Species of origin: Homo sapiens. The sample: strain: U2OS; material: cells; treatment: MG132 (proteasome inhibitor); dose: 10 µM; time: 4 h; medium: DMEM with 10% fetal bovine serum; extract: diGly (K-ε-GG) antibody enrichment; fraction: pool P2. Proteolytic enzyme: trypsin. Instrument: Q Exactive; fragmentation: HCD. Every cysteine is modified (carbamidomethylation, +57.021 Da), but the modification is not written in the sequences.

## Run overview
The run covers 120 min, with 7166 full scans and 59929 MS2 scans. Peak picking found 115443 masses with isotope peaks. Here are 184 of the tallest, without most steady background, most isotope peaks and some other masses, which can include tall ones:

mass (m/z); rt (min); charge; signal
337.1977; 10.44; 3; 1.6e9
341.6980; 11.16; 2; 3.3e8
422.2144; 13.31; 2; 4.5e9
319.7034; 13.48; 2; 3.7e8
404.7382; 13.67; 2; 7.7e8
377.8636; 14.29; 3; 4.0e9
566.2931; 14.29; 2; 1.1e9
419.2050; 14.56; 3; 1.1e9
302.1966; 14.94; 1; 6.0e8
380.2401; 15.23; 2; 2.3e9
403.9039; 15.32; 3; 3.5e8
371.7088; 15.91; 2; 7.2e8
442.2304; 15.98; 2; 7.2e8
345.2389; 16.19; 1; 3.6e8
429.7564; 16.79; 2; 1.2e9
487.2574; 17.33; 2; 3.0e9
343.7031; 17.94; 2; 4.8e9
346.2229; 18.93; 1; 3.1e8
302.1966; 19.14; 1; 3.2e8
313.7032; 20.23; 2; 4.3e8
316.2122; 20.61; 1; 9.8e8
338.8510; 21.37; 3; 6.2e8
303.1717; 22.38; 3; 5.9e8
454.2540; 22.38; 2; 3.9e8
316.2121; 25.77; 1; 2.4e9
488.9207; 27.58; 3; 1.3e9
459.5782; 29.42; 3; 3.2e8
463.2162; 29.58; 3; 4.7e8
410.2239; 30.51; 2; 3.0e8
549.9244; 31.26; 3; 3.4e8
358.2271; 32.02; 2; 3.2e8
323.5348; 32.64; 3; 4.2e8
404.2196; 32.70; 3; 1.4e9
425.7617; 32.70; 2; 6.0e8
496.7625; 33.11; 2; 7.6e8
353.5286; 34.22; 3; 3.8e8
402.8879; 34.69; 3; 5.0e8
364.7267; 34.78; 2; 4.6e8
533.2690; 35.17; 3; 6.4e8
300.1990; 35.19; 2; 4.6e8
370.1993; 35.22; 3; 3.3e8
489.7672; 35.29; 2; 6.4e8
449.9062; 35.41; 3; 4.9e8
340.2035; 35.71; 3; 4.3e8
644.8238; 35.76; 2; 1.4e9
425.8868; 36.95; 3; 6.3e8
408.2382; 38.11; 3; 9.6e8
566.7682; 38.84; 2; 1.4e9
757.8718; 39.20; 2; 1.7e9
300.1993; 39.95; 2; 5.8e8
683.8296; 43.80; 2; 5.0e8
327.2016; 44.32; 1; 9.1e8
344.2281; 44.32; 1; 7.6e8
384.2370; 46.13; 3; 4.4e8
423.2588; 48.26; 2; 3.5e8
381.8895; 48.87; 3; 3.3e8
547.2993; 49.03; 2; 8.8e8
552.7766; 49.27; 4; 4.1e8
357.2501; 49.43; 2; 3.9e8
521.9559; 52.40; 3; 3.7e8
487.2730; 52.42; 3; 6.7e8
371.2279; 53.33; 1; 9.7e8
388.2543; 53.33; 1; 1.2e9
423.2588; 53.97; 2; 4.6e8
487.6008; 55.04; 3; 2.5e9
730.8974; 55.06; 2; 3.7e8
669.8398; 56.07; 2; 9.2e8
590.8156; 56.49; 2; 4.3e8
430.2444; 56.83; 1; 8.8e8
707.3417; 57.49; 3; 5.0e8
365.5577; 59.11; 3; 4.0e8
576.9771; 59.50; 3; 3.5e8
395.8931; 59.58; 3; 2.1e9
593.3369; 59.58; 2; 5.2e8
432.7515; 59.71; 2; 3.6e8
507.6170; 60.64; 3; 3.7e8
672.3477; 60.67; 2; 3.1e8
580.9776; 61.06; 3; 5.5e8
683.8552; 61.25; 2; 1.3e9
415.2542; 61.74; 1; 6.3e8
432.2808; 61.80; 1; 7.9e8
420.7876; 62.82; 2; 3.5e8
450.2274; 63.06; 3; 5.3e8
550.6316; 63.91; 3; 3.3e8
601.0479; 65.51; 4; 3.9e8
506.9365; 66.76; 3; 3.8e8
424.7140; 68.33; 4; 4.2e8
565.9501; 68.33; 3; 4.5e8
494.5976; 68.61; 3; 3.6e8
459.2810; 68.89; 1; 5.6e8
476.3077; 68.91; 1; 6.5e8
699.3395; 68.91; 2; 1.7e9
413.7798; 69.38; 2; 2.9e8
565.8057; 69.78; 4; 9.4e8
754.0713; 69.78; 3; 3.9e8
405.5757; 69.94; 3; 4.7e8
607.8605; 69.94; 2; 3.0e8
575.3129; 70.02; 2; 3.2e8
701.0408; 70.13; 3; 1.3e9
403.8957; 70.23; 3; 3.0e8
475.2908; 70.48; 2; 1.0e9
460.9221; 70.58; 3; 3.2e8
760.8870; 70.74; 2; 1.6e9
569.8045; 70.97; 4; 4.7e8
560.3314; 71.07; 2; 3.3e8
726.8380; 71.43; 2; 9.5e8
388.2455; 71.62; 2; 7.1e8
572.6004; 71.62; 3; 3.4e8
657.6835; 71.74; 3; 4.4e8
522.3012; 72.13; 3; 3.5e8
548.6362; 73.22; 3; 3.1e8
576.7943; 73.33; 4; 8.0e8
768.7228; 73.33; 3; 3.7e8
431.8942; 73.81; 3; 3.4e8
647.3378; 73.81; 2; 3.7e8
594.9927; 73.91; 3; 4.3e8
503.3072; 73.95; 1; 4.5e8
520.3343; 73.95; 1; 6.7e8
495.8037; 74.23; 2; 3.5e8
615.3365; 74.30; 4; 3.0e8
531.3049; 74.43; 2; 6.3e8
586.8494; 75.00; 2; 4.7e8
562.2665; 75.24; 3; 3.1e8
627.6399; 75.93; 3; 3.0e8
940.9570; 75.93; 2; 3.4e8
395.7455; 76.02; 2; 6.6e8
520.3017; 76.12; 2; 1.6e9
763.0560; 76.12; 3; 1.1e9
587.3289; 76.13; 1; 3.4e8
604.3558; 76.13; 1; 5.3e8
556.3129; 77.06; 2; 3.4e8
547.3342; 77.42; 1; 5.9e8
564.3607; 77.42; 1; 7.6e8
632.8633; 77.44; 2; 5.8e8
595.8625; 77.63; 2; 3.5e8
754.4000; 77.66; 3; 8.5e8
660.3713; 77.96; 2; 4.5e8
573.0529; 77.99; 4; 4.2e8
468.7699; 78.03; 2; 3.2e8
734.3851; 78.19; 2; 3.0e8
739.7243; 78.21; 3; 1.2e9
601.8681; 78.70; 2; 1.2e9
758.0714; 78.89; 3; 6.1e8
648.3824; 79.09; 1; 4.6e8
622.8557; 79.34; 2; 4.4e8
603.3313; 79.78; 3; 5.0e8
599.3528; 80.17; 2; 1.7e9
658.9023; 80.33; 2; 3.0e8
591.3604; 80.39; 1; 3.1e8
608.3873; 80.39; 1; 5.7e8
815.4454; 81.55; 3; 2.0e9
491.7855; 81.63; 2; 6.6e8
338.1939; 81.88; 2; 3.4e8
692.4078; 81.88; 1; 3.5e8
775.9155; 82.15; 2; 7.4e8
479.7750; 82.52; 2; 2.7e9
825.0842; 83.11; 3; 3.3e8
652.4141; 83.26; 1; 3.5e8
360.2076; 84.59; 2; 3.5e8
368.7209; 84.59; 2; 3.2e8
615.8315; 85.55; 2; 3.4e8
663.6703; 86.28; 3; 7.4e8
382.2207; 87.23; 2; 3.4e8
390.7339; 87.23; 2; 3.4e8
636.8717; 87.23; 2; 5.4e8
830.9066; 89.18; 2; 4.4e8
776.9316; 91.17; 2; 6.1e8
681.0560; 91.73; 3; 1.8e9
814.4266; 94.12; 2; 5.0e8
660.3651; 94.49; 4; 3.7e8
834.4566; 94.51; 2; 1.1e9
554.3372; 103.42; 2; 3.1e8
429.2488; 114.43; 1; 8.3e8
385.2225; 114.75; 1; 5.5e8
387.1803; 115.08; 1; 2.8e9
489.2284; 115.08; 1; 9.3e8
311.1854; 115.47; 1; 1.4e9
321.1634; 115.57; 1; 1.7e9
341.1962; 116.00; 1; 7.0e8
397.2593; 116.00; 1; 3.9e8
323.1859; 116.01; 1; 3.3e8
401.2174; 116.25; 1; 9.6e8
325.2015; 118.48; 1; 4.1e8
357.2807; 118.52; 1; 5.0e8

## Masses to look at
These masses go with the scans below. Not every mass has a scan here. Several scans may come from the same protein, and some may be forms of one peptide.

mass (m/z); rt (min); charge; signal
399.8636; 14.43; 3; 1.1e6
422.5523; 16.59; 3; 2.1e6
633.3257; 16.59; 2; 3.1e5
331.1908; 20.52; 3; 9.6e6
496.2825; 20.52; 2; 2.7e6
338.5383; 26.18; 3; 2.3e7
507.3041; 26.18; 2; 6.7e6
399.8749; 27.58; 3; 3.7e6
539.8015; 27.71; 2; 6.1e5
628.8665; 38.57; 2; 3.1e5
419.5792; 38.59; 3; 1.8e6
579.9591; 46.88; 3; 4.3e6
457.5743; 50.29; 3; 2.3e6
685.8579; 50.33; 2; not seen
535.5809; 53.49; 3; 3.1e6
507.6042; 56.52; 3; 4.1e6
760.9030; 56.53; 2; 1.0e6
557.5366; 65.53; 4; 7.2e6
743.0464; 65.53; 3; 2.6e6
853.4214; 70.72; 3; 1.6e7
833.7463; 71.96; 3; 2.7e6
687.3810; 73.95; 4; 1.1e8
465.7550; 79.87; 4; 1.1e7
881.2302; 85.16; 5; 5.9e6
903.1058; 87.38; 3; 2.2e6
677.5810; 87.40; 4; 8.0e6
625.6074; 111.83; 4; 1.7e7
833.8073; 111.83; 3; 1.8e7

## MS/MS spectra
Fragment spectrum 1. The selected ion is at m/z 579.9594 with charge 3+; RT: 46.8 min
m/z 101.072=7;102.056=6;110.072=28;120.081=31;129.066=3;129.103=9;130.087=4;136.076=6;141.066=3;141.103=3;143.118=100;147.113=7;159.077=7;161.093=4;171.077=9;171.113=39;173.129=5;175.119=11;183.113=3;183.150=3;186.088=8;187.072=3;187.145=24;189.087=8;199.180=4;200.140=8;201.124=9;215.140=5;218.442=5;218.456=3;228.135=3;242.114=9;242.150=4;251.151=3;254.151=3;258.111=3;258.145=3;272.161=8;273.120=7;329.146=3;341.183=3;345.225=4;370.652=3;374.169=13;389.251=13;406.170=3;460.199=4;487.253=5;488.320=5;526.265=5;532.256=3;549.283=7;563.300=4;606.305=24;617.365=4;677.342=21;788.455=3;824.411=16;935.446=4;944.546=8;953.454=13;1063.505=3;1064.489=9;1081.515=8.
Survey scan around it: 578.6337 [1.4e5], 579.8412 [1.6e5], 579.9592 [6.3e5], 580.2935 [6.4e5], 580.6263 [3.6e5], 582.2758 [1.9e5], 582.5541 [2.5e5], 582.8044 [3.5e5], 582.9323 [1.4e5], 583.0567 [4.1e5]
Marked peaks: 101.072 -> Imm-Q | 102.056 -> Imm-E | 120.081 -> Imm-F | 129.066 -> int(AG) | 129.103 -> y1-18 | 130.087 -> y1-17 | 141.066 -> int(SA-18) | 143.118 -> a2 | 147.113 -> y1 | 159.077 -> int(SA) | 161.093 -> int(TS-28) | 171.077 -> int(TS-18) | 171.113 -> b2 | 173.129 -> int(VT-28) | 183.113 -> int(VT-18) | 186.088 -> int(AN) | 189.087 -> int(TS) | 200.140 -> int(NI-28) | 201.124 -> int(VT) | 228.135 -> int(NI) | 242.150 -> int(IQ) | 254.151 -> b3-18 | 258.111 -> int(QE) | 272.161 -> b3 | 273.120 -> int(SAN) | 341.183 -> b4-18 | 374.169 -> int(TSAN) | 389.251 -> y2 | 460.199 -> int(GCK(+114.04)) | 526.265 -> b6-18 | 532.256 -> y3-17 | 549.283 -> y3 | 606.305 -> y4 | 677.342 -> y5 | 824.411 -> y6 | 935.446 -> y7-18 | 953.454 -> y7 | 1063.505 -> y8-18 | 1064.489 -> y8-17 | 1081.515 -> y8
Peptide candidates:
#1 AVTSANIQEFAGCK(+114.04)K - 99%

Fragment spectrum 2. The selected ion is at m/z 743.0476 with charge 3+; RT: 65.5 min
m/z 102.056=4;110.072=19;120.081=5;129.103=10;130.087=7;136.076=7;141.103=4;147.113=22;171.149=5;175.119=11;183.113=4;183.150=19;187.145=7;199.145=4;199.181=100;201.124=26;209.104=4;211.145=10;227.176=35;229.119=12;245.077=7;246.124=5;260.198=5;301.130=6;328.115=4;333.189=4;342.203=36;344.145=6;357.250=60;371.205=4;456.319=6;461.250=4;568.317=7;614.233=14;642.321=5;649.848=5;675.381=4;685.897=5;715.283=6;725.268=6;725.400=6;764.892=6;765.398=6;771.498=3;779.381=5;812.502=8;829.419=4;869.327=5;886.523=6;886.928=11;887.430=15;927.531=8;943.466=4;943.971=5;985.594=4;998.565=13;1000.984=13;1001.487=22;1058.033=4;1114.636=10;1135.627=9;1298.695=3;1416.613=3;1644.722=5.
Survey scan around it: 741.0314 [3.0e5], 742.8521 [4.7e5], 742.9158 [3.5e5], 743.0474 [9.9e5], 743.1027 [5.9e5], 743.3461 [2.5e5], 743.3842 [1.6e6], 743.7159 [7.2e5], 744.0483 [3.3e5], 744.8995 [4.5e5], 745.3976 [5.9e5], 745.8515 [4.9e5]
Marked peaks: 102.056 -> Imm-E | 110.072 -> Imm-H | 129.103 -> y1-18 | 130.087 -> y1-17 | 136.076 -> Imm-Y | 147.113 -> y1 | 183.150 -> int(PI-28) | 199.181 -> a2 | 201.124 -> int(LD-28) | 209.104 -> int(HA) | 211.145 -> int(PI) | 227.176 -> b2 | 229.119 -> int(LD) | 245.077 -> int(DE) | 260.198 -> y2 | 301.130 -> int(YH) | 342.203 -> b3 | 344.145 -> int(DID) | 357.250 -> y3 | 456.319 -> y4 | 568.317 -> y10(2+) | 649.848 -> y11(2+) | 764.892 -> y13(2+) | 765.398 -> y13(2+) M+1 | 812.502 -> y7 | 829.419 -> y14(2+) | 886.928 -> y15(2+) | 887.430 -> y15(2+) M+1 | 927.531 -> y8 | 943.466 -> y16(2+) | 943.971 -> y16(2+) M+1 | 998.565 -> y9 | 1000.984 -> y17(2+) | 1001.487 -> y17(2+) M+1 | 1135.627 -> y10 | 1298.695 -> y11
Peptide candidates:
#1 LLDIDETEYHADGGK(+114.04)VPIK - 99%

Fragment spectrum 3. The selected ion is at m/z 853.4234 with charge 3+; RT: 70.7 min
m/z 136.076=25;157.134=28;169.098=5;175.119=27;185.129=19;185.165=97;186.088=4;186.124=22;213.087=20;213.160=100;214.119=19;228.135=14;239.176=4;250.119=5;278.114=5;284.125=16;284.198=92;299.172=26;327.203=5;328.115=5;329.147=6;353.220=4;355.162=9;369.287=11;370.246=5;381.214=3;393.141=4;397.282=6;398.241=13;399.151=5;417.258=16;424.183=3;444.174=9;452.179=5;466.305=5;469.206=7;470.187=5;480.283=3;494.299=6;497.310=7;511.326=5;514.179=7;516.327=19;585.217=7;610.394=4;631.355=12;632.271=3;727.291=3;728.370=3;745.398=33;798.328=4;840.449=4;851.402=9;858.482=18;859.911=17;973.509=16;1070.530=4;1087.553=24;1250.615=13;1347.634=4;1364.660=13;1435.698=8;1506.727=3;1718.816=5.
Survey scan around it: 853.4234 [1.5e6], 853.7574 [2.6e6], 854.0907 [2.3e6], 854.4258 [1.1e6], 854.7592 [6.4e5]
Marked peaks: 136.076 -> Imm-Y | 157.134 -> int(IA-28) | 175.119 -> y1 | 185.129 -> int(IA) | 185.165 -> a2 | 186.088 -> int(AN) | 186.124 -> int(NV-28) | 213.087 -> int(DP) | 213.160 -> b2 | 214.119 -> int(NV) | 228.135 -> int(IN) | 250.119 -> int(NY-28) | 278.114 -> int(NY) | 284.125 -> int(PDA) | 284.198 -> b3 | 299.172 -> int(AIN) | 327.203 -> int(INV) | 328.115 -> int(DDP) | 329.147 -> int(NVD) | 355.162 -> int(PDAA) | 369.287 -> a4 | 393.141 -> int(YND) | 397.282 -> b4 | 398.241 -> int(AINV) | 399.151 -> int(DPDA) | 417.258 -> y2 | 444.174 -> int(NVDD) | 469.206 -> int(PDAAN) | 494.299 -> b5-17 | 511.326 -> b5 | 516.327 -> y3 | 610.394 -> b6 | 631.355 -> y4 | 632.271 -> int(PDAANY) | 728.370 -> y5-17 | 745.398 -> y5 | 840.449 -> b8 | 851.402 -> y14-17(2+) | 858.482 -> y6 | 859.911 -> y14(2+) | 973.509 -> y7 | 1070.530 -> y8-17 | 1087.553 -> y8 | 1250.615 -> y9 | 1347.634 -> y10-17 | 1364.660 -> y10 | 1435.698 -> y11 | 1506.727 -> y12 | 1718.816 -> y14
Peptide candidates:
#1 VIAINVDDPDAANYNDINDVK(+114.04)R - 99%

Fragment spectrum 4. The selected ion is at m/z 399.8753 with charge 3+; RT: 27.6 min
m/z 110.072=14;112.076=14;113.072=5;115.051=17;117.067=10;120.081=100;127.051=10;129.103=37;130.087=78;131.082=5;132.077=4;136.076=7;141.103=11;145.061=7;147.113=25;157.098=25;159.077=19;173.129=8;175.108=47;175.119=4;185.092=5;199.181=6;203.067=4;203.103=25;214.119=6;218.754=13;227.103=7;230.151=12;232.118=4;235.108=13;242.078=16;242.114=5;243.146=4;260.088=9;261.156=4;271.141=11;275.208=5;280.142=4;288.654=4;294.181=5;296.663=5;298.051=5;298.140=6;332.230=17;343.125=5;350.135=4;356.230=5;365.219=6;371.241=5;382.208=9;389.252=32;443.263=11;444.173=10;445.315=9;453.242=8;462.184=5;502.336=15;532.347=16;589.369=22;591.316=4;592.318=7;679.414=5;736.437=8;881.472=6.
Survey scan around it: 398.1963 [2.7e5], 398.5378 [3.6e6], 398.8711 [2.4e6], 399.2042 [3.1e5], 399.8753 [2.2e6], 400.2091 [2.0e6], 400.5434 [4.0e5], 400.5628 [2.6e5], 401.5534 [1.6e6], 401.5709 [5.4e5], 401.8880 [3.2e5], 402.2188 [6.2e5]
Marked peaks: 117.067 -> int(GS-28) | 120.081 -> Imm-F | 127.051 -> int(GS-18) | 129.103 -> y1-18 | 130.087 -> y1-17 | 131.082 -> int(TG-28) | 145.061 -> int(GS) | 147.113 -> y1 | 159.077 -> int(TG) | 175.108 -> a2 | 185.092 -> b2-18 | 203.067 -> int(SD) | 203.103 -> b2 | 235.108 -> int(FS) | 242.078 -> int(GSD-18) | 242.114 -> b3-18 | 260.088 -> int(GSD) | 350.135 -> int(SDF) | 356.230 -> int(LK(+114.04)) | 371.241 -> y2-18 | 389.252 -> y2 | 443.263 -> int(SLK(+114.04)) | 444.173 -> b5-18 | 462.184 -> b5 | 502.336 -> y3 | 589.369 -> y4 | 736.437 -> y5
Peptide candidates:
#1 TTGSDFSLK(+114.04)K - 99%

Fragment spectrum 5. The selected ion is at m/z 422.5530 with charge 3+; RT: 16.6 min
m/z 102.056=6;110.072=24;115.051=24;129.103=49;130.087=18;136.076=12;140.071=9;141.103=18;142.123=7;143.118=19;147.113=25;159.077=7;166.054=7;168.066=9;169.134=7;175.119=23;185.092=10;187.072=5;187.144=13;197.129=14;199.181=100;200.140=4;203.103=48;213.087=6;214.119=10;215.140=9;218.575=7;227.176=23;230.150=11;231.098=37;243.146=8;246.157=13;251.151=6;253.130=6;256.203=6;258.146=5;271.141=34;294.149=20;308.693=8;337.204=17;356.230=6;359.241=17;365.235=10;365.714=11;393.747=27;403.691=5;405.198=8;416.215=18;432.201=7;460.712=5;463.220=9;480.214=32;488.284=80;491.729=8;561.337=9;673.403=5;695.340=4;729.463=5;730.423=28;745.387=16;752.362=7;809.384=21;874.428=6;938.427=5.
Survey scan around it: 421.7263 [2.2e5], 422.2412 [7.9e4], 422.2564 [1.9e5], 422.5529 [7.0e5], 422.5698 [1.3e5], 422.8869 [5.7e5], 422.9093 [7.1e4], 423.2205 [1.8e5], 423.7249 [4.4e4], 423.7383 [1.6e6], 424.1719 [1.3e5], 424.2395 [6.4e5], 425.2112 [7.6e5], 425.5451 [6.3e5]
Marked peaks: 102.056 -> Imm-E | 129.103 -> y1-18 | 130.087 -> y1-17 | 147.113 -> y1 | 199.181 -> a2 | 227.176 -> b2 | 230.150 -> y2-64 | 294.149 -> y2 | 405.198 -> y6(2+) | 416.215 -> y4-64 | 460.712 -> y7-18(2+) | 480.214 -> y4 | 745.387 -> y6-64 | 809.384 -> y6 | 874.428 -> y7-64 | 938.427 -> y7
Peptide candidates:
#1 LLTESK(+114.04)GEM(+15.99)K - 99%

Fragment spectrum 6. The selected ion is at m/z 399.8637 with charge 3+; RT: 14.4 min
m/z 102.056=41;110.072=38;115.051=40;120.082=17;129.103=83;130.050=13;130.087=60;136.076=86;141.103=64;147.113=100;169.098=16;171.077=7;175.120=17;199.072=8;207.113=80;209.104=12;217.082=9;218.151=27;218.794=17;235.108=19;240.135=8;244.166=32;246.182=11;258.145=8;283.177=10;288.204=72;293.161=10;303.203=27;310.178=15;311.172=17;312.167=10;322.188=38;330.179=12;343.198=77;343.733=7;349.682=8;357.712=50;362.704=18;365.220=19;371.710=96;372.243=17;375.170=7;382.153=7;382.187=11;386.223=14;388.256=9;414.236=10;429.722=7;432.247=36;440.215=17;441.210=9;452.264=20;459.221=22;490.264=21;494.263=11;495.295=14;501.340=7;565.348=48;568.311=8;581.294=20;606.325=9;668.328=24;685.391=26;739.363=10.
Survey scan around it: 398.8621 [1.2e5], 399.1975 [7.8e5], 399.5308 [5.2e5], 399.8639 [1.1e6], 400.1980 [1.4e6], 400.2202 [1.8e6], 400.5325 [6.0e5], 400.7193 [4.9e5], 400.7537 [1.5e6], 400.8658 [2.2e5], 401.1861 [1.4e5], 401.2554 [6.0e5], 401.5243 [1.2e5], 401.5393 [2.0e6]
Marked peaks: 102.056 -> Imm-E | 120.082 -> Imm-F | 129.103 -> y1-18 | 130.087 -> y1-17 | 147.113 -> y1 | 218.151 -> y2 | 312.167 -> b2-18 | 330.179 -> b2 | 365.220 -> y3 | 441.210 -> b3-18 | 459.221 -> b3 | 494.263 -> y4 | 581.294 -> y5 | 668.328 -> y6 | 739.363 -> y7
Peptide candidates:
#1 K(+114.04)SEASSEFAK - 99%

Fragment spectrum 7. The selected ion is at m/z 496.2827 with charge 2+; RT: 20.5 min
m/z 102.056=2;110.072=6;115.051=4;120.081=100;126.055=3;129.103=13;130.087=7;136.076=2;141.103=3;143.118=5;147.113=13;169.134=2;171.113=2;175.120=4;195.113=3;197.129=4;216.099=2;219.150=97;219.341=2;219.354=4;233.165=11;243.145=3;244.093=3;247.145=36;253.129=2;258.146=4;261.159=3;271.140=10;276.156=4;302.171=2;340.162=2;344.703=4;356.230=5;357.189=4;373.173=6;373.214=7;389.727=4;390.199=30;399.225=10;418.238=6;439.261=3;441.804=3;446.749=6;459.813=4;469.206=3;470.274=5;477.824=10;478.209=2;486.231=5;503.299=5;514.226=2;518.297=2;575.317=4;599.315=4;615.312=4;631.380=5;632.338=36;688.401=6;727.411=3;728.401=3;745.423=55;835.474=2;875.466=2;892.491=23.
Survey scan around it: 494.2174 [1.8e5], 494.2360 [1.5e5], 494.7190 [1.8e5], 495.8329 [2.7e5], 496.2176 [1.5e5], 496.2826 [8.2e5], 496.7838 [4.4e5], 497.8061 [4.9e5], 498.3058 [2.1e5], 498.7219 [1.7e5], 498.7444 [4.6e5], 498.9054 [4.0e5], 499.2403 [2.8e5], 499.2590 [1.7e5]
Marked peaks: 102.056 -> Imm-E | 120.081 -> Imm-F | 129.103 -> y1-18 | 130.087 -> y1-17 | 147.113 -> y1 | 216.099 -> int(NE-28) | 219.150 -> a2 | 233.165 -> int(FL-28) | 244.093 -> int(NE) | 247.145 -> b2 | 258.146 -> y2-18 | 261.159 -> int(FL) | 276.156 -> y2 | 356.230 -> int(LK(+114.04)) | 357.189 -> int(K(+114.04)N) | 373.173 -> y3-17 | 373.214 -> y5(2+) | 390.199 -> y3 | 446.749 -> y6(2+) | 470.274 -> int(LK(+114.04)N) | 486.231 -> int(K(+114.04)NE) | 503.299 -> int(FLK(+114.04)) | 599.315 -> int(LK(+114.04)NE) | 615.312 -> y4-17 | 632.338 -> y4 | 727.411 -> y5-18 | 728.401 -> y5-17 | 745.423 -> y5 | 875.466 -> y6-17 | 892.491 -> y6
Peptide candidates:
#1 VFLK(+114.04)NEK - 99%

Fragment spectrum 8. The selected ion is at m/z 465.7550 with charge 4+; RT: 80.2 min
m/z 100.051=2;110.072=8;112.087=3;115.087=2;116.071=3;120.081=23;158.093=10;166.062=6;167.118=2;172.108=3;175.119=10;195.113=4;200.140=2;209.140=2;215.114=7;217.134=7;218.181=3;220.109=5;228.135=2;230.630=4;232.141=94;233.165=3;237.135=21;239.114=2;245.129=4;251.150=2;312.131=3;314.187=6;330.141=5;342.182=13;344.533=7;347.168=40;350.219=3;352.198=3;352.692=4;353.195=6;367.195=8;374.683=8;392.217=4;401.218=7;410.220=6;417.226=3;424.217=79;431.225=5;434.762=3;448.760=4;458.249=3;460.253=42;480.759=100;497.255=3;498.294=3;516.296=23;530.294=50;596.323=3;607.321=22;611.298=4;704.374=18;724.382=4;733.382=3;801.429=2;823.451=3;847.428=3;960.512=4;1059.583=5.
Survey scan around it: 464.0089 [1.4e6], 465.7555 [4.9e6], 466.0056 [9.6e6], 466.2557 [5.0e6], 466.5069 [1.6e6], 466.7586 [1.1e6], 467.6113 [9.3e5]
Marked peaks: 110.072 -> Imm-H | 112.087 -> Imm-R-17 | 120.081 -> Imm-F | 158.093 -> y1-17 | 167.118 -> int(PP-28) | 175.119 -> y1 | 195.113 -> int(PP) | 200.140 -> int(NL-28) | 209.140 -> a2 | 215.114 -> y2-17 | 217.134 -> int(PF-28) | 228.135 -> int(NL) | 230.630 -> y4(2+) | 232.141 -> y2 | 237.135 -> b2 | 245.129 -> int(PF) | 251.150 -> int(HL) | 330.141 -> y3-17 | 342.182 -> int(PPF) | 347.168 -> y3 | 350.219 -> b3 | 352.692 -> y6(2+) | 367.195 -> b6(2+) | 401.218 -> y7(2+) | 424.217 -> b7(2+) | 460.253 -> y4 | 480.759 -> b8(2+) | 497.255 -> b4 | 498.294 -> y9-18(2+) | 530.294 -> b9(2+) | 596.323 -> b5 | 607.321 -> y5 | 704.374 -> y6 | 733.382 -> b6 | 801.429 -> y7 | 847.428 -> b7 | 960.512 -> b8 | 1059.583 -> b9
Peptide candidates:
#1 VHLM(+15.99)VHNLVPPFLDGR - 99%

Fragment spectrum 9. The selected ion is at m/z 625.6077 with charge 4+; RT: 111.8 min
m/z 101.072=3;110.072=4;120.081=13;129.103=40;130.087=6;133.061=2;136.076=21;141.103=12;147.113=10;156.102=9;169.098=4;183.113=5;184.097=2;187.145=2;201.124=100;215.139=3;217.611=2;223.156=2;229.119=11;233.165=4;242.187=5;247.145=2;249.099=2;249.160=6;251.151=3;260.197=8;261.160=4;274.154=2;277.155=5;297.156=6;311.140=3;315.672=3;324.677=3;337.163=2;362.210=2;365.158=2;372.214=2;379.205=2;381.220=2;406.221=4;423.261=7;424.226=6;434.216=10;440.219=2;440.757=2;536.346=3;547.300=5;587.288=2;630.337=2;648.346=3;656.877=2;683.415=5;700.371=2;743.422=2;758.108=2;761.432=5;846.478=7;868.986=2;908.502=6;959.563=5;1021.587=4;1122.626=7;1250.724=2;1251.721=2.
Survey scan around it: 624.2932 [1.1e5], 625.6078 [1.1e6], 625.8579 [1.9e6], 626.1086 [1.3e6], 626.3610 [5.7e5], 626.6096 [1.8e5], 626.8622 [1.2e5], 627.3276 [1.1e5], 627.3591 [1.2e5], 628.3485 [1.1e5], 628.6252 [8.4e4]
Marked peaks: 101.072 -> Imm-Q | 110.072 -> Imm-H | 120.081 -> Imm-F | 129.103 -> y1-18 | 130.087 -> y1-17 | 136.076 -> Imm-Y | 141.103 -> int(PA-28) | 147.113 -> y1 | 169.098 -> int(PA) | 187.145 -> int(IT-28) | 201.124 -> a2 | 215.139 -> int(IT) | 223.156 -> int(HI-28) | 229.119 -> b2 | 233.165 -> int(LF-28) | 242.187 -> y2-18 | 249.160 -> int(YL-28) | 251.151 -> int(HI) | 260.197 -> y2 | 261.160 -> int(LF) | 277.155 -> int(YL) | 297.156 -> int(PAQ) | 311.140 -> int(YF) | 337.163 -> int(AQH) | 362.210 -> int(TLF) | 379.205 -> b7-18(2+) | 423.261 -> y3 | 424.226 -> int(LYF) | 434.216 -> int(PAQH) | 440.219 -> int(YLY) | 536.346 -> y4 | 547.300 -> int(PAQHI) | 587.288 -> int(YLYF) | 648.346 -> int(PAQHIT) | 683.415 -> y5 | 846.478 -> y6 | 959.563 -> y7 | 1122.626 -> y8 | 1250.724 -> y9 | 1251.721 -> y9 M+1
Peptide candidates:
#1 DIPAQHITLFLKYLYFLYLK - 99%

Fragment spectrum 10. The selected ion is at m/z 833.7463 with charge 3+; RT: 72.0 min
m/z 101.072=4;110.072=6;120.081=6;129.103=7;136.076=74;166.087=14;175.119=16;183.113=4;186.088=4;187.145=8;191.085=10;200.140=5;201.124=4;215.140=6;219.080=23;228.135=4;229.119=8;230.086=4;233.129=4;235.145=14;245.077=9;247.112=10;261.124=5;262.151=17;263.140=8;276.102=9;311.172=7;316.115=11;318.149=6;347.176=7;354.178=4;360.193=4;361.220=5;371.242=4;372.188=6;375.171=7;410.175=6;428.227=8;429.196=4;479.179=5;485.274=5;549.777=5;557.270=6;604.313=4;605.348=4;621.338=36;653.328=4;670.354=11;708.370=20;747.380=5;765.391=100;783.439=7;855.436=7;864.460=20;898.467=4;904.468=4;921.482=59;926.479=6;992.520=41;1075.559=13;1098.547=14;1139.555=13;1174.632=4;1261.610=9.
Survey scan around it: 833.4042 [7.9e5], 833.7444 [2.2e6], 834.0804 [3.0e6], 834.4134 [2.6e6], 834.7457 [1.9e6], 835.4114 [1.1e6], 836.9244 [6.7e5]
Marked peaks: 136.076 -> Imm-Y | 175.119 -> y1 | 186.088 -> b2 | 191.085 -> int(M(+15.99)A-28) | 201.124 -> int(LD-28) | 219.080 -> int(M(+15.99)A) | 228.135 -> int(AGV) | 229.119 -> int(LD) | 233.129 -> int(PY-28) | 235.145 -> int(YV-28) | 245.077 -> int(DE) | 247.112 -> int(VM(+15.99)) | 261.124 -> int(PY) | 262.151 -> y2 | 263.140 -> int(YV) | 276.102 -> int(M(+15.99)AG) | 311.172 -> y5(2+) | 316.115 -> int(DEA) | 318.149 -> int(VM(+15.99)A) | 354.178 -> int(K(+114.04)E-18) | 360.193 -> int(PYV) | 361.220 -> y3 | 372.188 -> int(K(+114.04)E) | 375.171 -> int(VM(+15.99)AG) | 410.175 -> int(YVM(+15.99)) | 428.227 -> b3 | 429.196 -> int(LDEA) | 479.179 -> int(DEAY) | 485.274 -> int(K(+114.04)EI) | 549.777 -> b9(2+) | 557.270 -> b4 | 604.313 -> y5-17 | 621.338 -> y5 | 653.328 -> b5-17 | 670.354 -> b5 | 708.370 -> y6 | 747.380 -> y7-18 | 765.391 -> y7 | 783.439 -> b6 | 864.460 -> y8 | 898.467 -> b7 | 921.482 -> y9 | 992.520 -> y10 | 1075.559 -> y11-64 | 1098.547 -> b9 | 1139.555 -> y11 | 1174.632 -> y12-64 | 1261.610 -> b10
Peptide candidates:
#1 ANK(+114.04)EILDEAYVM(+15.99)AGVGSPYVSR - 99%

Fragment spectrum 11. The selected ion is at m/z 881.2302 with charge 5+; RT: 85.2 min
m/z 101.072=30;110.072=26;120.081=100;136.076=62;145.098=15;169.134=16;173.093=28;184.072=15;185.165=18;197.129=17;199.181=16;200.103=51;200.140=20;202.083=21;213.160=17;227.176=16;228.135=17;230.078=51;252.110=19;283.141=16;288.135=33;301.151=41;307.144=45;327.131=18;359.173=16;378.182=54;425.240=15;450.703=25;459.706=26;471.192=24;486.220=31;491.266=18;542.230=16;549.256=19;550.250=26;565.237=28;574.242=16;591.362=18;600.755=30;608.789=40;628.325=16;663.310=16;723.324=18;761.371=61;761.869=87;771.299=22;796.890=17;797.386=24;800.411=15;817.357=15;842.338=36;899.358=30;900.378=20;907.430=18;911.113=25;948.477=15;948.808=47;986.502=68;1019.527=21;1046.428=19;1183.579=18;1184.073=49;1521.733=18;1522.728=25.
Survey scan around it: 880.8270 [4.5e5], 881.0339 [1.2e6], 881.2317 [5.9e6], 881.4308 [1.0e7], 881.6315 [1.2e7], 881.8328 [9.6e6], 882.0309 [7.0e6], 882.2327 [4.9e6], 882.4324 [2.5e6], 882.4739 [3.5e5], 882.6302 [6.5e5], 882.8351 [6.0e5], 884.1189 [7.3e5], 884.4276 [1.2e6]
Marked peaks: none made
Peptide candidates: not identified

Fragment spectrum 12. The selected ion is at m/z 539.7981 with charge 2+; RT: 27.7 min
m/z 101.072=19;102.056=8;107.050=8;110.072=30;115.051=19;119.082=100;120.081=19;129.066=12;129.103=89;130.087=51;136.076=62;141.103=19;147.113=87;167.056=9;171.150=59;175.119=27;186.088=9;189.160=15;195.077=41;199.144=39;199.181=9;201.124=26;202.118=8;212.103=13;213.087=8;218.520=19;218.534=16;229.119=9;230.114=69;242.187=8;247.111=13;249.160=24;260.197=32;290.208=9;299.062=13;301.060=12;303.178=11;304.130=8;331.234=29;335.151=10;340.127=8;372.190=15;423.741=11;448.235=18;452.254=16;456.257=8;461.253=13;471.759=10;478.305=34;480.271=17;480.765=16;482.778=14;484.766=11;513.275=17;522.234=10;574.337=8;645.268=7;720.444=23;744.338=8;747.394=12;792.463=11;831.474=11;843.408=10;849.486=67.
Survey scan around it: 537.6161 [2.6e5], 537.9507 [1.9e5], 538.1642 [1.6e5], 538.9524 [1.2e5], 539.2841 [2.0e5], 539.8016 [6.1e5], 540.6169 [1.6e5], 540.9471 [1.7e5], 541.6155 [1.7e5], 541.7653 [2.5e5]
Marked peaks: 101.072 -> Imm-Q | 102.056 -> Imm-E | 120.081 -> Imm-F | 129.103 -> y1-18 | 130.087 -> y1-17 | 147.113 -> y1 | 202.118 -> a2 | 212.103 -> b2-18 | 213.087 -> b2-17 | 230.114 -> b2 | 242.187 -> y2-18 | 260.197 -> y2 | 331.234 -> y3 | 461.253 -> int(K(+114.04)FA) | 478.305 -> y4 | 480.271 -> y7-18(2+) | 480.765 -> y7-17(2+) | 574.337 -> int(K(+114.04)FAL) | 720.444 -> y5 | 831.474 -> y6-18 | 849.486 -> y6
Peptide candidates:
#1 TQEK(+114.04)FALK - 99%

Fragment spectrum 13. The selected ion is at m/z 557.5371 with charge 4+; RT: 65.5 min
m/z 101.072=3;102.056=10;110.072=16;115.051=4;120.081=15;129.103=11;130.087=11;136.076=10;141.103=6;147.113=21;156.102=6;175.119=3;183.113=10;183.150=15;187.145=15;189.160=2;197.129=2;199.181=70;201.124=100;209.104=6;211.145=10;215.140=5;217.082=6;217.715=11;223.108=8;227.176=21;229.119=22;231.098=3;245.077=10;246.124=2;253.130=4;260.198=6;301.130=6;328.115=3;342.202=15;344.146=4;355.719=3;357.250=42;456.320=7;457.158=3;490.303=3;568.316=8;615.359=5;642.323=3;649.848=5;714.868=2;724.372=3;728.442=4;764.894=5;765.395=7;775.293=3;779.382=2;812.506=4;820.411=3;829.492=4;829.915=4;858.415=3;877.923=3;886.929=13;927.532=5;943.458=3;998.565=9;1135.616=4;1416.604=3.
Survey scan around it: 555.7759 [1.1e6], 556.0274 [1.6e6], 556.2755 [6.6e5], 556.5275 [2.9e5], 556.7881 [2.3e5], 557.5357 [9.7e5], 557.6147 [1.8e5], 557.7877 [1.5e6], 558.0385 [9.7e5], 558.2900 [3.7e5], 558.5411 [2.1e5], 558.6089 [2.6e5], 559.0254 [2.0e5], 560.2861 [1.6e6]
Same neutral mass as scan 2, at another charge and at about the same time. The peaks in common include scan 2's y7, y8, y9, y10, y10(2+), y11(2+), y13(2+) and y15(2+).
Marked peaks: 102.056 -> Imm-E | 110.072 -> Imm-H | 115.051 -> int(GG) | 129.103 -> y1-18 | 130.087 -> y1-17 | 136.076 -> Imm-Y | 147.113 -> y1 | 183.150 -> int(PI-28) | 197.129 -> int(VP) | 199.181 -> a2 | 201.124 -> int(LD-28) | 209.104 -> int(HA) | 211.145 -> int(PI) | 217.082 -> int(DE-28) | 227.176 -> b2 | 229.119 -> int(LD) | 231.098 -> int(ET) | 245.077 -> int(DE) | 260.198 -> y2 | 301.130 -> int(YH) | 342.202 -> b3 | 344.146 -> int(DID) | 357.250 -> y3 | 456.320 -> y4 | 568.316 -> y10(2+) | 649.848 -> y11(2+) | 764.894 -> y13(2+) | 765.395 -> y13(2+) M+1 | 812.506 -> y7 | 820.411 -> y14-18(2+) | 877.923 -> y15-18(2+) | 886.929 -> y15(2+) | 927.532 -> y8 | 998.565 -> y9 | 1135.616 -> y10
Peptide candidates:
#1 LLDIDETEYHADGGK(+114.04)VPIK - 99%

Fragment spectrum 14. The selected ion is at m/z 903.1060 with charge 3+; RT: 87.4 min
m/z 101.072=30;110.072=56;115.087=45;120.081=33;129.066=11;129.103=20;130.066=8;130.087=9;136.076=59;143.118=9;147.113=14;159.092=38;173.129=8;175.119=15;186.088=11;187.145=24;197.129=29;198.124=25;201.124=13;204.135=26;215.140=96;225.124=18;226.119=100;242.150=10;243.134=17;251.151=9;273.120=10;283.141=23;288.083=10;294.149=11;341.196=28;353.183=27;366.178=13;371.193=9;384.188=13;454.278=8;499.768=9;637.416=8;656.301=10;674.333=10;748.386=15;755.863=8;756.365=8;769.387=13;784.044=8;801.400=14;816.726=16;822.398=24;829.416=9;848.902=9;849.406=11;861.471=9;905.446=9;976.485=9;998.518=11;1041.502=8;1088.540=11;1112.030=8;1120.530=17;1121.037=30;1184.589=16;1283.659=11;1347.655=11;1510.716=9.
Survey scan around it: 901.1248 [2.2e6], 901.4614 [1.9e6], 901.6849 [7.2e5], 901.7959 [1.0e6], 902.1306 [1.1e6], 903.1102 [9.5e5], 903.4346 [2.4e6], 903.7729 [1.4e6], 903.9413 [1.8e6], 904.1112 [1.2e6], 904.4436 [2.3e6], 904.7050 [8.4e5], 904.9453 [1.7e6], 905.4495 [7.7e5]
Marked peaks: 101.072 -> Imm-Q | 110.072 -> Imm-H | 120.081 -> Imm-F | 129.103 -> y1-18 | 130.087 -> y1-17 | 136.076 -> Imm-Y | 147.113 -> y1 | 159.092 -> Imm-W | 186.088 -> int(QG) | 198.124 -> int(PQ-28) | 204.135 -> y2 | 215.140 -> a2 | 225.124 -> b2-18 | 226.119 -> int(PQ) | 242.150 -> int(QL) | 243.134 -> b2 | 251.151 -> int(HL) | 273.120 -> int(SGQ) | 283.141 -> int(PQG) | 341.196 -> y3 | 366.178 -> y6-17(2+) | 384.188 -> int(PQGT) | 454.278 -> y4 | 499.768 -> y8(2+) | 674.333 -> y11(2+) | 748.386 -> y6 | 755.863 -> y12(2+) | 756.365 -> y12(2+) M+1 | 822.398 -> y21(3+) | 848.902 -> y13(2+) | 849.406 -> y13(2+) M+1 | 861.471 -> y7 | 905.446 -> y14(2+) | 998.518 -> y8 | 1041.502 -> y17(2+) | 1088.540 -> y19-64(2+) | 1112.030 -> y19-17(2+) | 1120.530 -> y19(2+) | 1121.037 -> y19(2+) M+1 | 1184.589 -> y10 | 1283.659 -> y11-64 | 1347.655 -> y11 | 1510.716 -> y12
Peptide candidates:
#1 ELPQGTSGQLWYYGEHLFM(+15.99)LHGK - 95%

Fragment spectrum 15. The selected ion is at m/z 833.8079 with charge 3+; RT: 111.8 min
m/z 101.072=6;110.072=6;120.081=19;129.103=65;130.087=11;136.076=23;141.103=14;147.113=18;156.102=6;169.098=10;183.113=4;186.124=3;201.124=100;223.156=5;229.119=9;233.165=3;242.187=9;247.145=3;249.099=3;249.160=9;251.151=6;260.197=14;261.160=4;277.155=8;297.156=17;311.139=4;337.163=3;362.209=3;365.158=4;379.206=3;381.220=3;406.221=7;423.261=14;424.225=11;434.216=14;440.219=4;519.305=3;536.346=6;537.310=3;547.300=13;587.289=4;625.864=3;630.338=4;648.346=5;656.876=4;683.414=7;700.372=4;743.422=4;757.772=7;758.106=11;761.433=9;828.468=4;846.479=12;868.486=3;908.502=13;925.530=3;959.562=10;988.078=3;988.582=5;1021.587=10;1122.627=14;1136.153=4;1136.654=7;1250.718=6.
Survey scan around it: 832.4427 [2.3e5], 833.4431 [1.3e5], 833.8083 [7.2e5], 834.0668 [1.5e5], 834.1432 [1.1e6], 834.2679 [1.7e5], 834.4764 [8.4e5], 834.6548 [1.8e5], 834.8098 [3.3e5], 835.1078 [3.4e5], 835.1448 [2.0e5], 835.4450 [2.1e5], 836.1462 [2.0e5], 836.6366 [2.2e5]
Same neutral mass as scan 9, at another charge and at about the same time. The peaks in common include that scan's y2, y3, y4, y5, y6, y7, y8 and y9.
Marked peaks: 101.072 -> Imm-Q | 110.072 -> Imm-H | 120.081 -> Imm-F | 129.103 -> y1-18 | 130.087 -> y1-17 | 136.076 -> Imm-Y | 141.103 -> int(PA-28) | 147.113 -> y1 | 169.098 -> int(PA) | 201.124 -> a2 | 223.156 -> int(HI-28) | 229.119 -> b2 | 233.165 -> int(LF-28) | 242.187 -> y2-18 | 249.160 -> int(YL-28) | 251.151 -> int(HI) | 260.197 -> y2 | 261.160 -> int(LF) | 277.155 -> int(YL) | 297.156 -> int(PAQ) | 311.139 -> int(YF) | 337.163 -> int(AQH) | 362.209 -> int(TLF) | 379.206 -> b7-18(2+) | 423.261 -> y3 | 424.225 -> int(LYF) | 434.216 -> int(PAQH) | 440.219 -> int(YLY) | 536.346 -> y4 | 537.310 -> int(LYFL) | 547.300 -> int(PAQHI) | 587.289 -> int(YLYF) | 625.864 -> y9(2+) | 648.346 -> int(PAQHIT) | 683.414 -> y5 | 757.772 -> y18(3+) | 758.106 -> y18(3+) M+1 | 846.479 -> y6 | 959.562 -> y7 | 988.078 -> y15(2+) | 988.582 -> y15(2+) M+1 | 1122.627 -> y8 | 1136.153 -> y18(2+) | 1136.654 -> y18(2+) M+1 | 1250.718 -> y9
Peptide candidates:
#1 DIPAQHITLFLKYLYFLYLK - 99%

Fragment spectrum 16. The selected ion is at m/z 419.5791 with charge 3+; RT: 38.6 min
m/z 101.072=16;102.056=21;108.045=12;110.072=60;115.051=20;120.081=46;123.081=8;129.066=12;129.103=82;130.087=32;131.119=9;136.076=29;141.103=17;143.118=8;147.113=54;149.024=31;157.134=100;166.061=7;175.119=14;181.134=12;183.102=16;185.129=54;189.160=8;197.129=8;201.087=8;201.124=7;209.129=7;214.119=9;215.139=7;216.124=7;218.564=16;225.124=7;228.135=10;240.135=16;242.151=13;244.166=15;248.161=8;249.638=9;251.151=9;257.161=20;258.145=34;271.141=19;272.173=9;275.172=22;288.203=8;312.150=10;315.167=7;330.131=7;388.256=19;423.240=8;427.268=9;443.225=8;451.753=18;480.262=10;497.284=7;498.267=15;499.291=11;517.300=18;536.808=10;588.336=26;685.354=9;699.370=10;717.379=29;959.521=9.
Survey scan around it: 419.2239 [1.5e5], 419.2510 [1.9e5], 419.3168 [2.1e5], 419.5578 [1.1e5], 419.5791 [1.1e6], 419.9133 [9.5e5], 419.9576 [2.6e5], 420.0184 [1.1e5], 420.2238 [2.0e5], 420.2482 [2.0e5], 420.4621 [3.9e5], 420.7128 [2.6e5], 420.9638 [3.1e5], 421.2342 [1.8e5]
Marked peaks: 101.072 -> Imm-Q | 102.056 -> Imm-E | 129.103 -> y1-18 | 130.087 -> y1-17 | 147.113 -> y1 | 157.134 -> a2 | 185.129 -> b2 | 257.161 -> y2-18 | 258.145 -> y2-17 | 275.172 -> y2 | 330.131 -> int(EAE) | 388.256 -> y3 | 427.268 -> int(AIK(+114.04)) | 443.225 -> int(K(+114.04)EA) | 480.262 -> y7(2+) | 499.291 -> y4-18 | 517.300 -> y4 | 536.808 -> y8(2+) | 588.336 -> y5 | 699.370 -> y6-18 | 717.379 -> y6 | 959.521 -> y7
Peptide candidates:
#1 LAIK(+114.04)EAEIQK - 99%

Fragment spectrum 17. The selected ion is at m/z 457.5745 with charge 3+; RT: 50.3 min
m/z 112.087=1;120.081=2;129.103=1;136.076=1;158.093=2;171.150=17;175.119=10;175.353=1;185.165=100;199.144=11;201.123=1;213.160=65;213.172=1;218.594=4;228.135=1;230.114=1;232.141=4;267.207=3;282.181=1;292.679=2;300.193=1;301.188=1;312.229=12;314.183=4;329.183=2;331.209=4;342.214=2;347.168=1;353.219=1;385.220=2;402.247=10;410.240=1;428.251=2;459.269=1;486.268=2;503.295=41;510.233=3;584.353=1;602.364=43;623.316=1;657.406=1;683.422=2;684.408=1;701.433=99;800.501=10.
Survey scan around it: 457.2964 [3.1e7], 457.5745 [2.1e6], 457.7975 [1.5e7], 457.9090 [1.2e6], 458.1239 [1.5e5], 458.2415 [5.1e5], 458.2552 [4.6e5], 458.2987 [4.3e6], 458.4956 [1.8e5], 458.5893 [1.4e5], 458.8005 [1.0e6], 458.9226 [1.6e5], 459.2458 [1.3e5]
Marked peaks: 112.087 -> Imm-R-17 | 120.081 -> Imm-F | 136.076 -> Imm-Y | 158.093 -> y1-17 | 175.119 -> y1 | 232.141 -> y2 | 347.168 -> y3 | 510.233 -> y4 | 623.316 -> y5
Peptide candidates:
#1 STGK(+114.04)IFIYDGR - 90%

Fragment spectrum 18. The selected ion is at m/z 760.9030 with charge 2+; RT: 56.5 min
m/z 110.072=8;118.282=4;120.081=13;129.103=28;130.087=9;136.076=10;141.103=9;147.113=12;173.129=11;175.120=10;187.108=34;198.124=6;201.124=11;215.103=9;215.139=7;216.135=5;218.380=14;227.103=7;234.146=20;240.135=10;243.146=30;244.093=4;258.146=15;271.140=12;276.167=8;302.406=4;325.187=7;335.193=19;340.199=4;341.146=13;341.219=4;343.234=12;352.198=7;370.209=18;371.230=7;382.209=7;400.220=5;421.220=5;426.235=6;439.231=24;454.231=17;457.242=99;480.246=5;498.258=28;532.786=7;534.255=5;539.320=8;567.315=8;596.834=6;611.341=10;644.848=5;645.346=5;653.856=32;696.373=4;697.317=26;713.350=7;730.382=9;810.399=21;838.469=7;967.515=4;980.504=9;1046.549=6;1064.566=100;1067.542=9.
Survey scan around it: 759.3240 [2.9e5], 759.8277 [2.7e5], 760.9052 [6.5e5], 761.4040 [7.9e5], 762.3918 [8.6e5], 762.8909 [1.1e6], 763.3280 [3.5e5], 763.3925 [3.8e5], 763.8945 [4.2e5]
Marked peaks: 129.103 -> y1-18 | 130.087 -> y1-17 | 136.076 -> Imm-Y | 147.113 -> y1 | 187.108 -> a2 | 215.103 -> b2 | 216.135 -> y2-18 | 227.103 -> int(PE) | 234.146 -> y2 | 244.093 -> int(EN) | 335.193 -> y3 | 340.199 -> int(K(+114.04)P) | 341.146 -> int(PEN) | 341.219 -> int(NLL) | 439.231 -> b3-18 | 454.231 -> int(PENL) | 457.242 -> b3 | 480.246 -> y4-18 | 498.258 -> y4 | 532.786 -> y9(2+) | 567.315 -> int(PENLL) | 611.341 -> y5 | 644.848 -> y10-18(2+) | 645.346 -> y10-17(2+) | 653.856 -> y10(2+) | 730.382 -> int(PENLLY) | 838.469 -> y7 | 967.515 -> y8 | 1046.549 -> y9-18 | 1064.566 -> y9
Peptide candidates:
#1 DVK(+114.04)PENLLYTSK - 99%

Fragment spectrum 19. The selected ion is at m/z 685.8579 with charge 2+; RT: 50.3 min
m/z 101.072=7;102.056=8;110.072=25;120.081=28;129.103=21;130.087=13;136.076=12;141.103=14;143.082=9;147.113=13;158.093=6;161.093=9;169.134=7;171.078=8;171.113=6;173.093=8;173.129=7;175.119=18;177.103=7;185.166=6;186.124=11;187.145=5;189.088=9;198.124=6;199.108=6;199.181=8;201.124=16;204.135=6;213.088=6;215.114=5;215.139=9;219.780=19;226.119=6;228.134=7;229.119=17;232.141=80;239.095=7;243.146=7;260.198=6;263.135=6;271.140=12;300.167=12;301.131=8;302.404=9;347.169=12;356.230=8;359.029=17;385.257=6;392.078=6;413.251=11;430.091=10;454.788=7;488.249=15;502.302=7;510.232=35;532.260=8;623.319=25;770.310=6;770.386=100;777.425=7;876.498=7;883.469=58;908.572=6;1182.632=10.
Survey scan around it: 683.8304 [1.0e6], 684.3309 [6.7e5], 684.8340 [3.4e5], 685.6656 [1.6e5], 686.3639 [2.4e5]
The same neutral mass as scan 17, in a different charge state and at about the same time. Shared peaks include that scan's y1, y2, y3, y4 and y5.
Marked peaks: 120.081 -> Imm-F | 136.076 -> Imm-Y | 158.093 -> y1-17 | 161.093 -> a2 | 171.078 -> b2-18 | 175.119 -> y1 | 189.088 -> b2 | 215.114 -> y2-17 | 232.141 -> y2 | 300.167 -> int(GK(+114.04)) | 347.169 -> y3 | 356.230 -> int(K(+114.04)I) | 413.251 -> int(GK(+114.04)I) | 488.249 -> b4 | 510.232 -> y4 | 623.319 -> y5 | 770.386 -> y6 | 883.469 -> y7 | 1182.632 -> y9
Peptide candidates:
#1 STGK(+114.04)IFIYDGR - 99%

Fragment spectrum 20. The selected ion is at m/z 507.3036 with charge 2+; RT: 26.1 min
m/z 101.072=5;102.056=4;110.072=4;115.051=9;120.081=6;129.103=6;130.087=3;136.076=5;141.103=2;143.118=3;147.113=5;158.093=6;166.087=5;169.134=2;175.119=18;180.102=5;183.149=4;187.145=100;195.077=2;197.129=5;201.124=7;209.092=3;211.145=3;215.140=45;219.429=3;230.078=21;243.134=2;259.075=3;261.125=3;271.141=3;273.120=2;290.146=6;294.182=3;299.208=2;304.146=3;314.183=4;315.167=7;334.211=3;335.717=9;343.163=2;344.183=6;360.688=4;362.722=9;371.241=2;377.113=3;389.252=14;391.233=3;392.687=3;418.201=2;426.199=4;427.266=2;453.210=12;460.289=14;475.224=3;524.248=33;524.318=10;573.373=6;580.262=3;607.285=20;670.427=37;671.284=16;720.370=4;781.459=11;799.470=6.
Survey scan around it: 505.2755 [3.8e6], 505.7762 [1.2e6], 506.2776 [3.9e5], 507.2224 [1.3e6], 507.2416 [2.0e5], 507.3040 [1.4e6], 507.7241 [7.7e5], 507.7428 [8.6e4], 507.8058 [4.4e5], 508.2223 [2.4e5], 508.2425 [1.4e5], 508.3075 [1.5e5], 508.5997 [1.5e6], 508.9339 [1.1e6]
Marked peaks: 102.056 -> Imm-E | 129.103 -> y1-18 | 130.087 -> y1-17 | 147.113 -> y1 | 183.149 -> int(PL-28) | 187.145 -> a2 | 197.129 -> b2-18 | 211.145 -> int(PL) | 215.140 -> b2 | 243.134 -> int(LE) | 314.183 -> int(AK(+114.04)) | 335.717 -> y5(2+) | 344.183 -> b3 | 371.241 -> y2-18 | 389.252 -> y2 | 391.233 -> y6-18(2+) | 427.266 -> int(LAK(+114.04)) | 460.289 -> y3 | 524.318 -> int(PLAK(+114.04)) | 573.373 -> y4 | 670.427 -> y5 | 781.459 -> y6-18 | 799.470 -> y6
Peptide candidates:
#1 TLEPLAK(+114.04)K - 99%
Another precursor seems to contribute: GGDLM(+15.99)AYDR (2+, m/z 507.22): 115.051 -> b2 | 175.119 -> y1 | 230.078 -> b3 | 290.146 -> y2 | 343.163 -> b4 | 453.210 -> y3 | 524.248 -> y4 | 671.284 -> y5

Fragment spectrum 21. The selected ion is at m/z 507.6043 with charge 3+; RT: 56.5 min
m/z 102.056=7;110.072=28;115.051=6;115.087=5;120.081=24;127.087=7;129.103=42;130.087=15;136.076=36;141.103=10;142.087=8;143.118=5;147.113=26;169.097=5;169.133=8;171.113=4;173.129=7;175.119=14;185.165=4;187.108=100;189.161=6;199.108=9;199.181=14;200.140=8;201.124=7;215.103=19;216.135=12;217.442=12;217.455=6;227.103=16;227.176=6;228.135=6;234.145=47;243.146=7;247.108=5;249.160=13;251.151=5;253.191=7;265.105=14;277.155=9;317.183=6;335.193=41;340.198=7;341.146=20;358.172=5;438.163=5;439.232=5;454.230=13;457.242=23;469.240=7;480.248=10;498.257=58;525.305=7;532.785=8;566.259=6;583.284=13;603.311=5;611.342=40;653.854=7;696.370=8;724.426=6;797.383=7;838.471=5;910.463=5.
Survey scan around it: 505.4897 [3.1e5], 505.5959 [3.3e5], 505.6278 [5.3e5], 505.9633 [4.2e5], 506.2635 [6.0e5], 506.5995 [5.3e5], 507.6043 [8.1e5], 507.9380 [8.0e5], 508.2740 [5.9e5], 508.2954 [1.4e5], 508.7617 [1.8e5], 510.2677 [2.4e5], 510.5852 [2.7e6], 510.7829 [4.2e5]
Same neutral mass as scan 18, at another charge and at about the same time. The peaks in common include that scan's y1, y2, y3, y4, y5, y7, y9(2+) and y10(2+).
Marked peaks: 102.056 -> Imm-E | 129.103 -> y1-18 | 130.087 -> y1-17 | 136.076 -> Imm-Y | 147.113 -> y1 | 187.108 -> a2 | 199.108 -> int(PE-28) | 199.181 -> int(LL-28) | 200.140 -> int(NL-28) | 215.103 -> b2 | 216.135 -> y2-18 | 227.103 -> int(PE) | 227.176 -> int(LL) | 228.135 -> int(NL) | 234.145 -> y2 | 249.160 -> int(LY-28) | 277.155 -> int(LY) | 317.183 -> y3-18 | 335.193 -> y3 | 340.198 -> int(K(+114.04)P) | 341.146 -> int(PEN) | 439.232 -> b3-18 | 454.230 -> int(PENL) | 457.242 -> b3 | 469.240 -> int(K(+114.04)PE) | 480.248 -> y4-18 | 498.257 -> y4 | 532.785 -> y9(2+) | 583.284 -> int(K(+114.04)PEN) | 611.342 -> y5 | 653.854 -> y10(2+) | 724.426 -> y6 | 797.383 -> b6 | 838.471 -> y7 | 910.463 -> b7
Peptide candidates:
#1 DVK(+114.04)PENLLYTSK - 99%

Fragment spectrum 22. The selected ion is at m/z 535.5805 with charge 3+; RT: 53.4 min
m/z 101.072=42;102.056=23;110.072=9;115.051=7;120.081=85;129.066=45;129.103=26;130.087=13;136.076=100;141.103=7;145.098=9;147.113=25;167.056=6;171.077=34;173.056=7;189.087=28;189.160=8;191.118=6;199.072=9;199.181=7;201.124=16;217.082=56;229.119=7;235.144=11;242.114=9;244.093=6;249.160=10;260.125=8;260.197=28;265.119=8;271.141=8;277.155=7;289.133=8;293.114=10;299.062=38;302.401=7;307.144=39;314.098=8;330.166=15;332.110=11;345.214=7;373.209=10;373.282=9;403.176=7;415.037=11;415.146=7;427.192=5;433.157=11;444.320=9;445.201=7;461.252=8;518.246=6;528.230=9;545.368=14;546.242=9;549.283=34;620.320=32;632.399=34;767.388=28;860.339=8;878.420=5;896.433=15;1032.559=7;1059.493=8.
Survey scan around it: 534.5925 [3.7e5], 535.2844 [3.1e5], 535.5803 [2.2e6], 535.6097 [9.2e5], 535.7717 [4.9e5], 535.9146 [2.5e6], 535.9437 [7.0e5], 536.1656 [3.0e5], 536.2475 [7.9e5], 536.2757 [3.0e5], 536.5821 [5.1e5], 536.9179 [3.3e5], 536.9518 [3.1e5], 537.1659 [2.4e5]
Marked peaks: 102.056 -> Imm-E | 120.081 -> Imm-F | 129.103 -> y1-18 | 130.087 -> y1-17 | 136.076 -> Imm-Y | 147.113 -> y1 | 189.087 -> a2 | 199.072 -> b2-18 | 201.124 -> int(DL-28) | 217.082 -> b2 | 229.119 -> int(DL) | 249.160 -> int(LY-28) | 265.119 -> int(YE-28) | 277.155 -> int(LY) | 289.133 -> y2-18 | 293.114 -> int(YE) | 307.144 -> y2 | 314.098 -> int(DTD-18) | 330.166 -> int(TDL) | 332.110 -> int(DTD) | 403.176 -> int(K(+114.04)C) | 415.146 -> b4-18 | 433.157 -> b4 | 461.252 -> int(FAK(+114.04)) | 518.246 -> a5 | 528.230 -> b5-18 | 546.242 -> b5 | 549.283 -> y3 | 620.320 -> y4 | 767.388 -> y5 | 878.420 -> y6-18 | 896.433 -> y6 | 1059.493 -> y7
Peptide candidates:
#1 TDTDLYEFAK(+114.04)CK - 98%

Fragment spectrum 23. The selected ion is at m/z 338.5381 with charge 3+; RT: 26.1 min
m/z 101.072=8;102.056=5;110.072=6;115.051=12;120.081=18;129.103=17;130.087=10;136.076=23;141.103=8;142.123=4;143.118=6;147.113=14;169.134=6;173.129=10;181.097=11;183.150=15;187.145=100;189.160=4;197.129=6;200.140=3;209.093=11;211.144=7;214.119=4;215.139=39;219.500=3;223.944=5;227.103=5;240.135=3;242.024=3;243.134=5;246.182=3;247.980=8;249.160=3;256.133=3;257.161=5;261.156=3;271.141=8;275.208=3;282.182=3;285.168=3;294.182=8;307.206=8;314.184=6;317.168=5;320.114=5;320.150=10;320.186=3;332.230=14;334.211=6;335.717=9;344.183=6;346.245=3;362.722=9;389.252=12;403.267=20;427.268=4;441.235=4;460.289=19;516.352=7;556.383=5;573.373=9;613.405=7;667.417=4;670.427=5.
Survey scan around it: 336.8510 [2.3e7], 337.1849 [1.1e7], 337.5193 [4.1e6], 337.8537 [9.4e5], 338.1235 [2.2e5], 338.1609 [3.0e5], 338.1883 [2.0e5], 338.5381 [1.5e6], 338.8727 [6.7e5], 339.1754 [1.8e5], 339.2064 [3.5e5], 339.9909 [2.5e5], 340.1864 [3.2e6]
Same neutral mass as scan 20, in a different charge state and at about the same time. Shared peaks include scan 20's b2, b3, y1, y2, y3, y4, y5 and y5(2+).
Marked peaks: 102.056 -> Imm-E | 129.103 -> y1-18 | 130.087 -> y1-17 | 147.113 -> y1 | 187.145 -> a2 | 197.129 -> b2-18 | 215.139 -> b2 | 282.182 -> int(PLA) | 335.717 -> y5(2+) | 344.183 -> b3 | 389.252 -> y2 | 427.268 -> int(LAK(+114.04)) | 441.235 -> b4 | 460.289 -> y3 | 573.373 -> y4 | 670.427 -> y5
Peptide candidates:
#1 TLEPLAK(+114.04)K - 99%

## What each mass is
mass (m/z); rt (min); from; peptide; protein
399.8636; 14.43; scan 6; K(+114.04)SEASSEFAK; DHX38
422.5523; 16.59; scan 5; LLTESK(+114.04)GEM(+15.99)K; CCDC18
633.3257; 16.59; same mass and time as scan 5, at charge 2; LLTESK(+114.04)GEM(+15.99)K; CCDC18
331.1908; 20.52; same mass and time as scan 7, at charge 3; VFLK(+114.04)NEK; PPA1
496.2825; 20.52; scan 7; VFLK(+114.04)NEK; PPA1
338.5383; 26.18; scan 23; TLEPLAK(+114.04)K; CEBPZOS
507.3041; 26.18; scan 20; TLEPLAK(+114.04)K; CEBPZOS
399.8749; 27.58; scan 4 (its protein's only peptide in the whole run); TTGSDFSLK(+114.04)K; C3orf33 (rests on one peptide)
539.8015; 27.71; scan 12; TQEK(+114.04)FALK; MAPKAPK2
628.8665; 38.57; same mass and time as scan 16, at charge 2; LAIK(+114.04)EAEIQK; CCDC18
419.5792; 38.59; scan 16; LAIK(+114.04)EAEIQK; CCDC18
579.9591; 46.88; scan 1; AVTSANIQEFAGCK(+114.04)K; ERBB2
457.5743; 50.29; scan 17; STGK(+114.04)IFIYDGR; PPWD1
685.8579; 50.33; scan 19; STGK(+114.04)IFIYDGR; PPWD1
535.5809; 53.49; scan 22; TDTDLYEFAK(+114.04)CK; PPWD1
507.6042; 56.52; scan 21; DVK(+114.04)PENLLYTSK; MAPKAPK2 (or a close relative)
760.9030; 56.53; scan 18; DVK(+114.04)PENLLYTSK; MAPKAPK2 (or a close relative)
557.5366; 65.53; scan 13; LLDIDETEYHADGGK(+114.04)VPIK; ERBB2
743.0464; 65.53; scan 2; LLDIDETEYHADGGK(+114.04)VPIK; ERBB2
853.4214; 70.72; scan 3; VIAINVDDPDAANYNDINDVK(+114.04)R; PPA1
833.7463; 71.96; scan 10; ANK(+114.04)EILDEAYVM(+15.99)AGVGSPYVSR; ERBB2
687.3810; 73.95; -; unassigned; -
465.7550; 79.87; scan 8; VHLM(+15.99)VHNLVPPFLDGR; DHX38
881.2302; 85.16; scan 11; unassigned; -
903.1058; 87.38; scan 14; ELPQGTSGQLWYYGEHLFM(+15.99)LHGK; NOL11
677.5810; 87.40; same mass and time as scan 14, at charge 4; ELPQGTSGQLWYYGEHLFM(+15.99)LHGK; NOL11
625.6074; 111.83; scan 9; DIPAQHITLFLKYLYFLYLK; NOL11
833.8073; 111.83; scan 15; DIPAQHITLFLKYLYFLYLK; NOL11

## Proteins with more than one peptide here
- Scans 1, 2, 10 and 13: 3 peptides of Receptor tyrosine-protein kinase erbB-2 (ERBB2, P04626). These scans cover residues 355-369, 763-784 and 869-887 of its 1255 residues.
- Scans 3 and 7: 2 peptides of Inorganic pyrophosphatase (PPA1, Q15181). These scans cover residues 19-25 and 156-177 of its 289 residues.
- Scans 5 and 16: 2 peptides of Coiled-coil domain-containing protein 18 (CCDC18, Q5T9S5). These scans cover residues 448-457 and 692-701 of its 1454 residues.
- Scans 6 and 8: 2 peptides of Pre-mRNA-splicing factor ATP-dependent RNA helicase PRP16 (DHX38, Q92620). These scans cover residues 405-420 and 512-521 of its 1227 residues.
- Scans 9, 14 and 15: 2 peptides of Nucleolar protein 11 (NOL11, Q9H8H0). These scans cover residues 302-324 and 607-626 of its 719 residues.
- Scans 12, 18 and 21: 2 peptides of MAP kinase-activated protein kinase 2 (MAPKAPK2, P49137). These scans cover residues 86-93 and 186-197 of its 400 residues. 1 of the peptides could also come from a close relative.
- Scans 17, 19 and 22: 2 peptides of Peptidylprolyl isomerase domain and WD repeat-containing protein 1 (PPWD1, Q96BP3). These scans cover residues 199-209 and 269-280 of its 646 residues.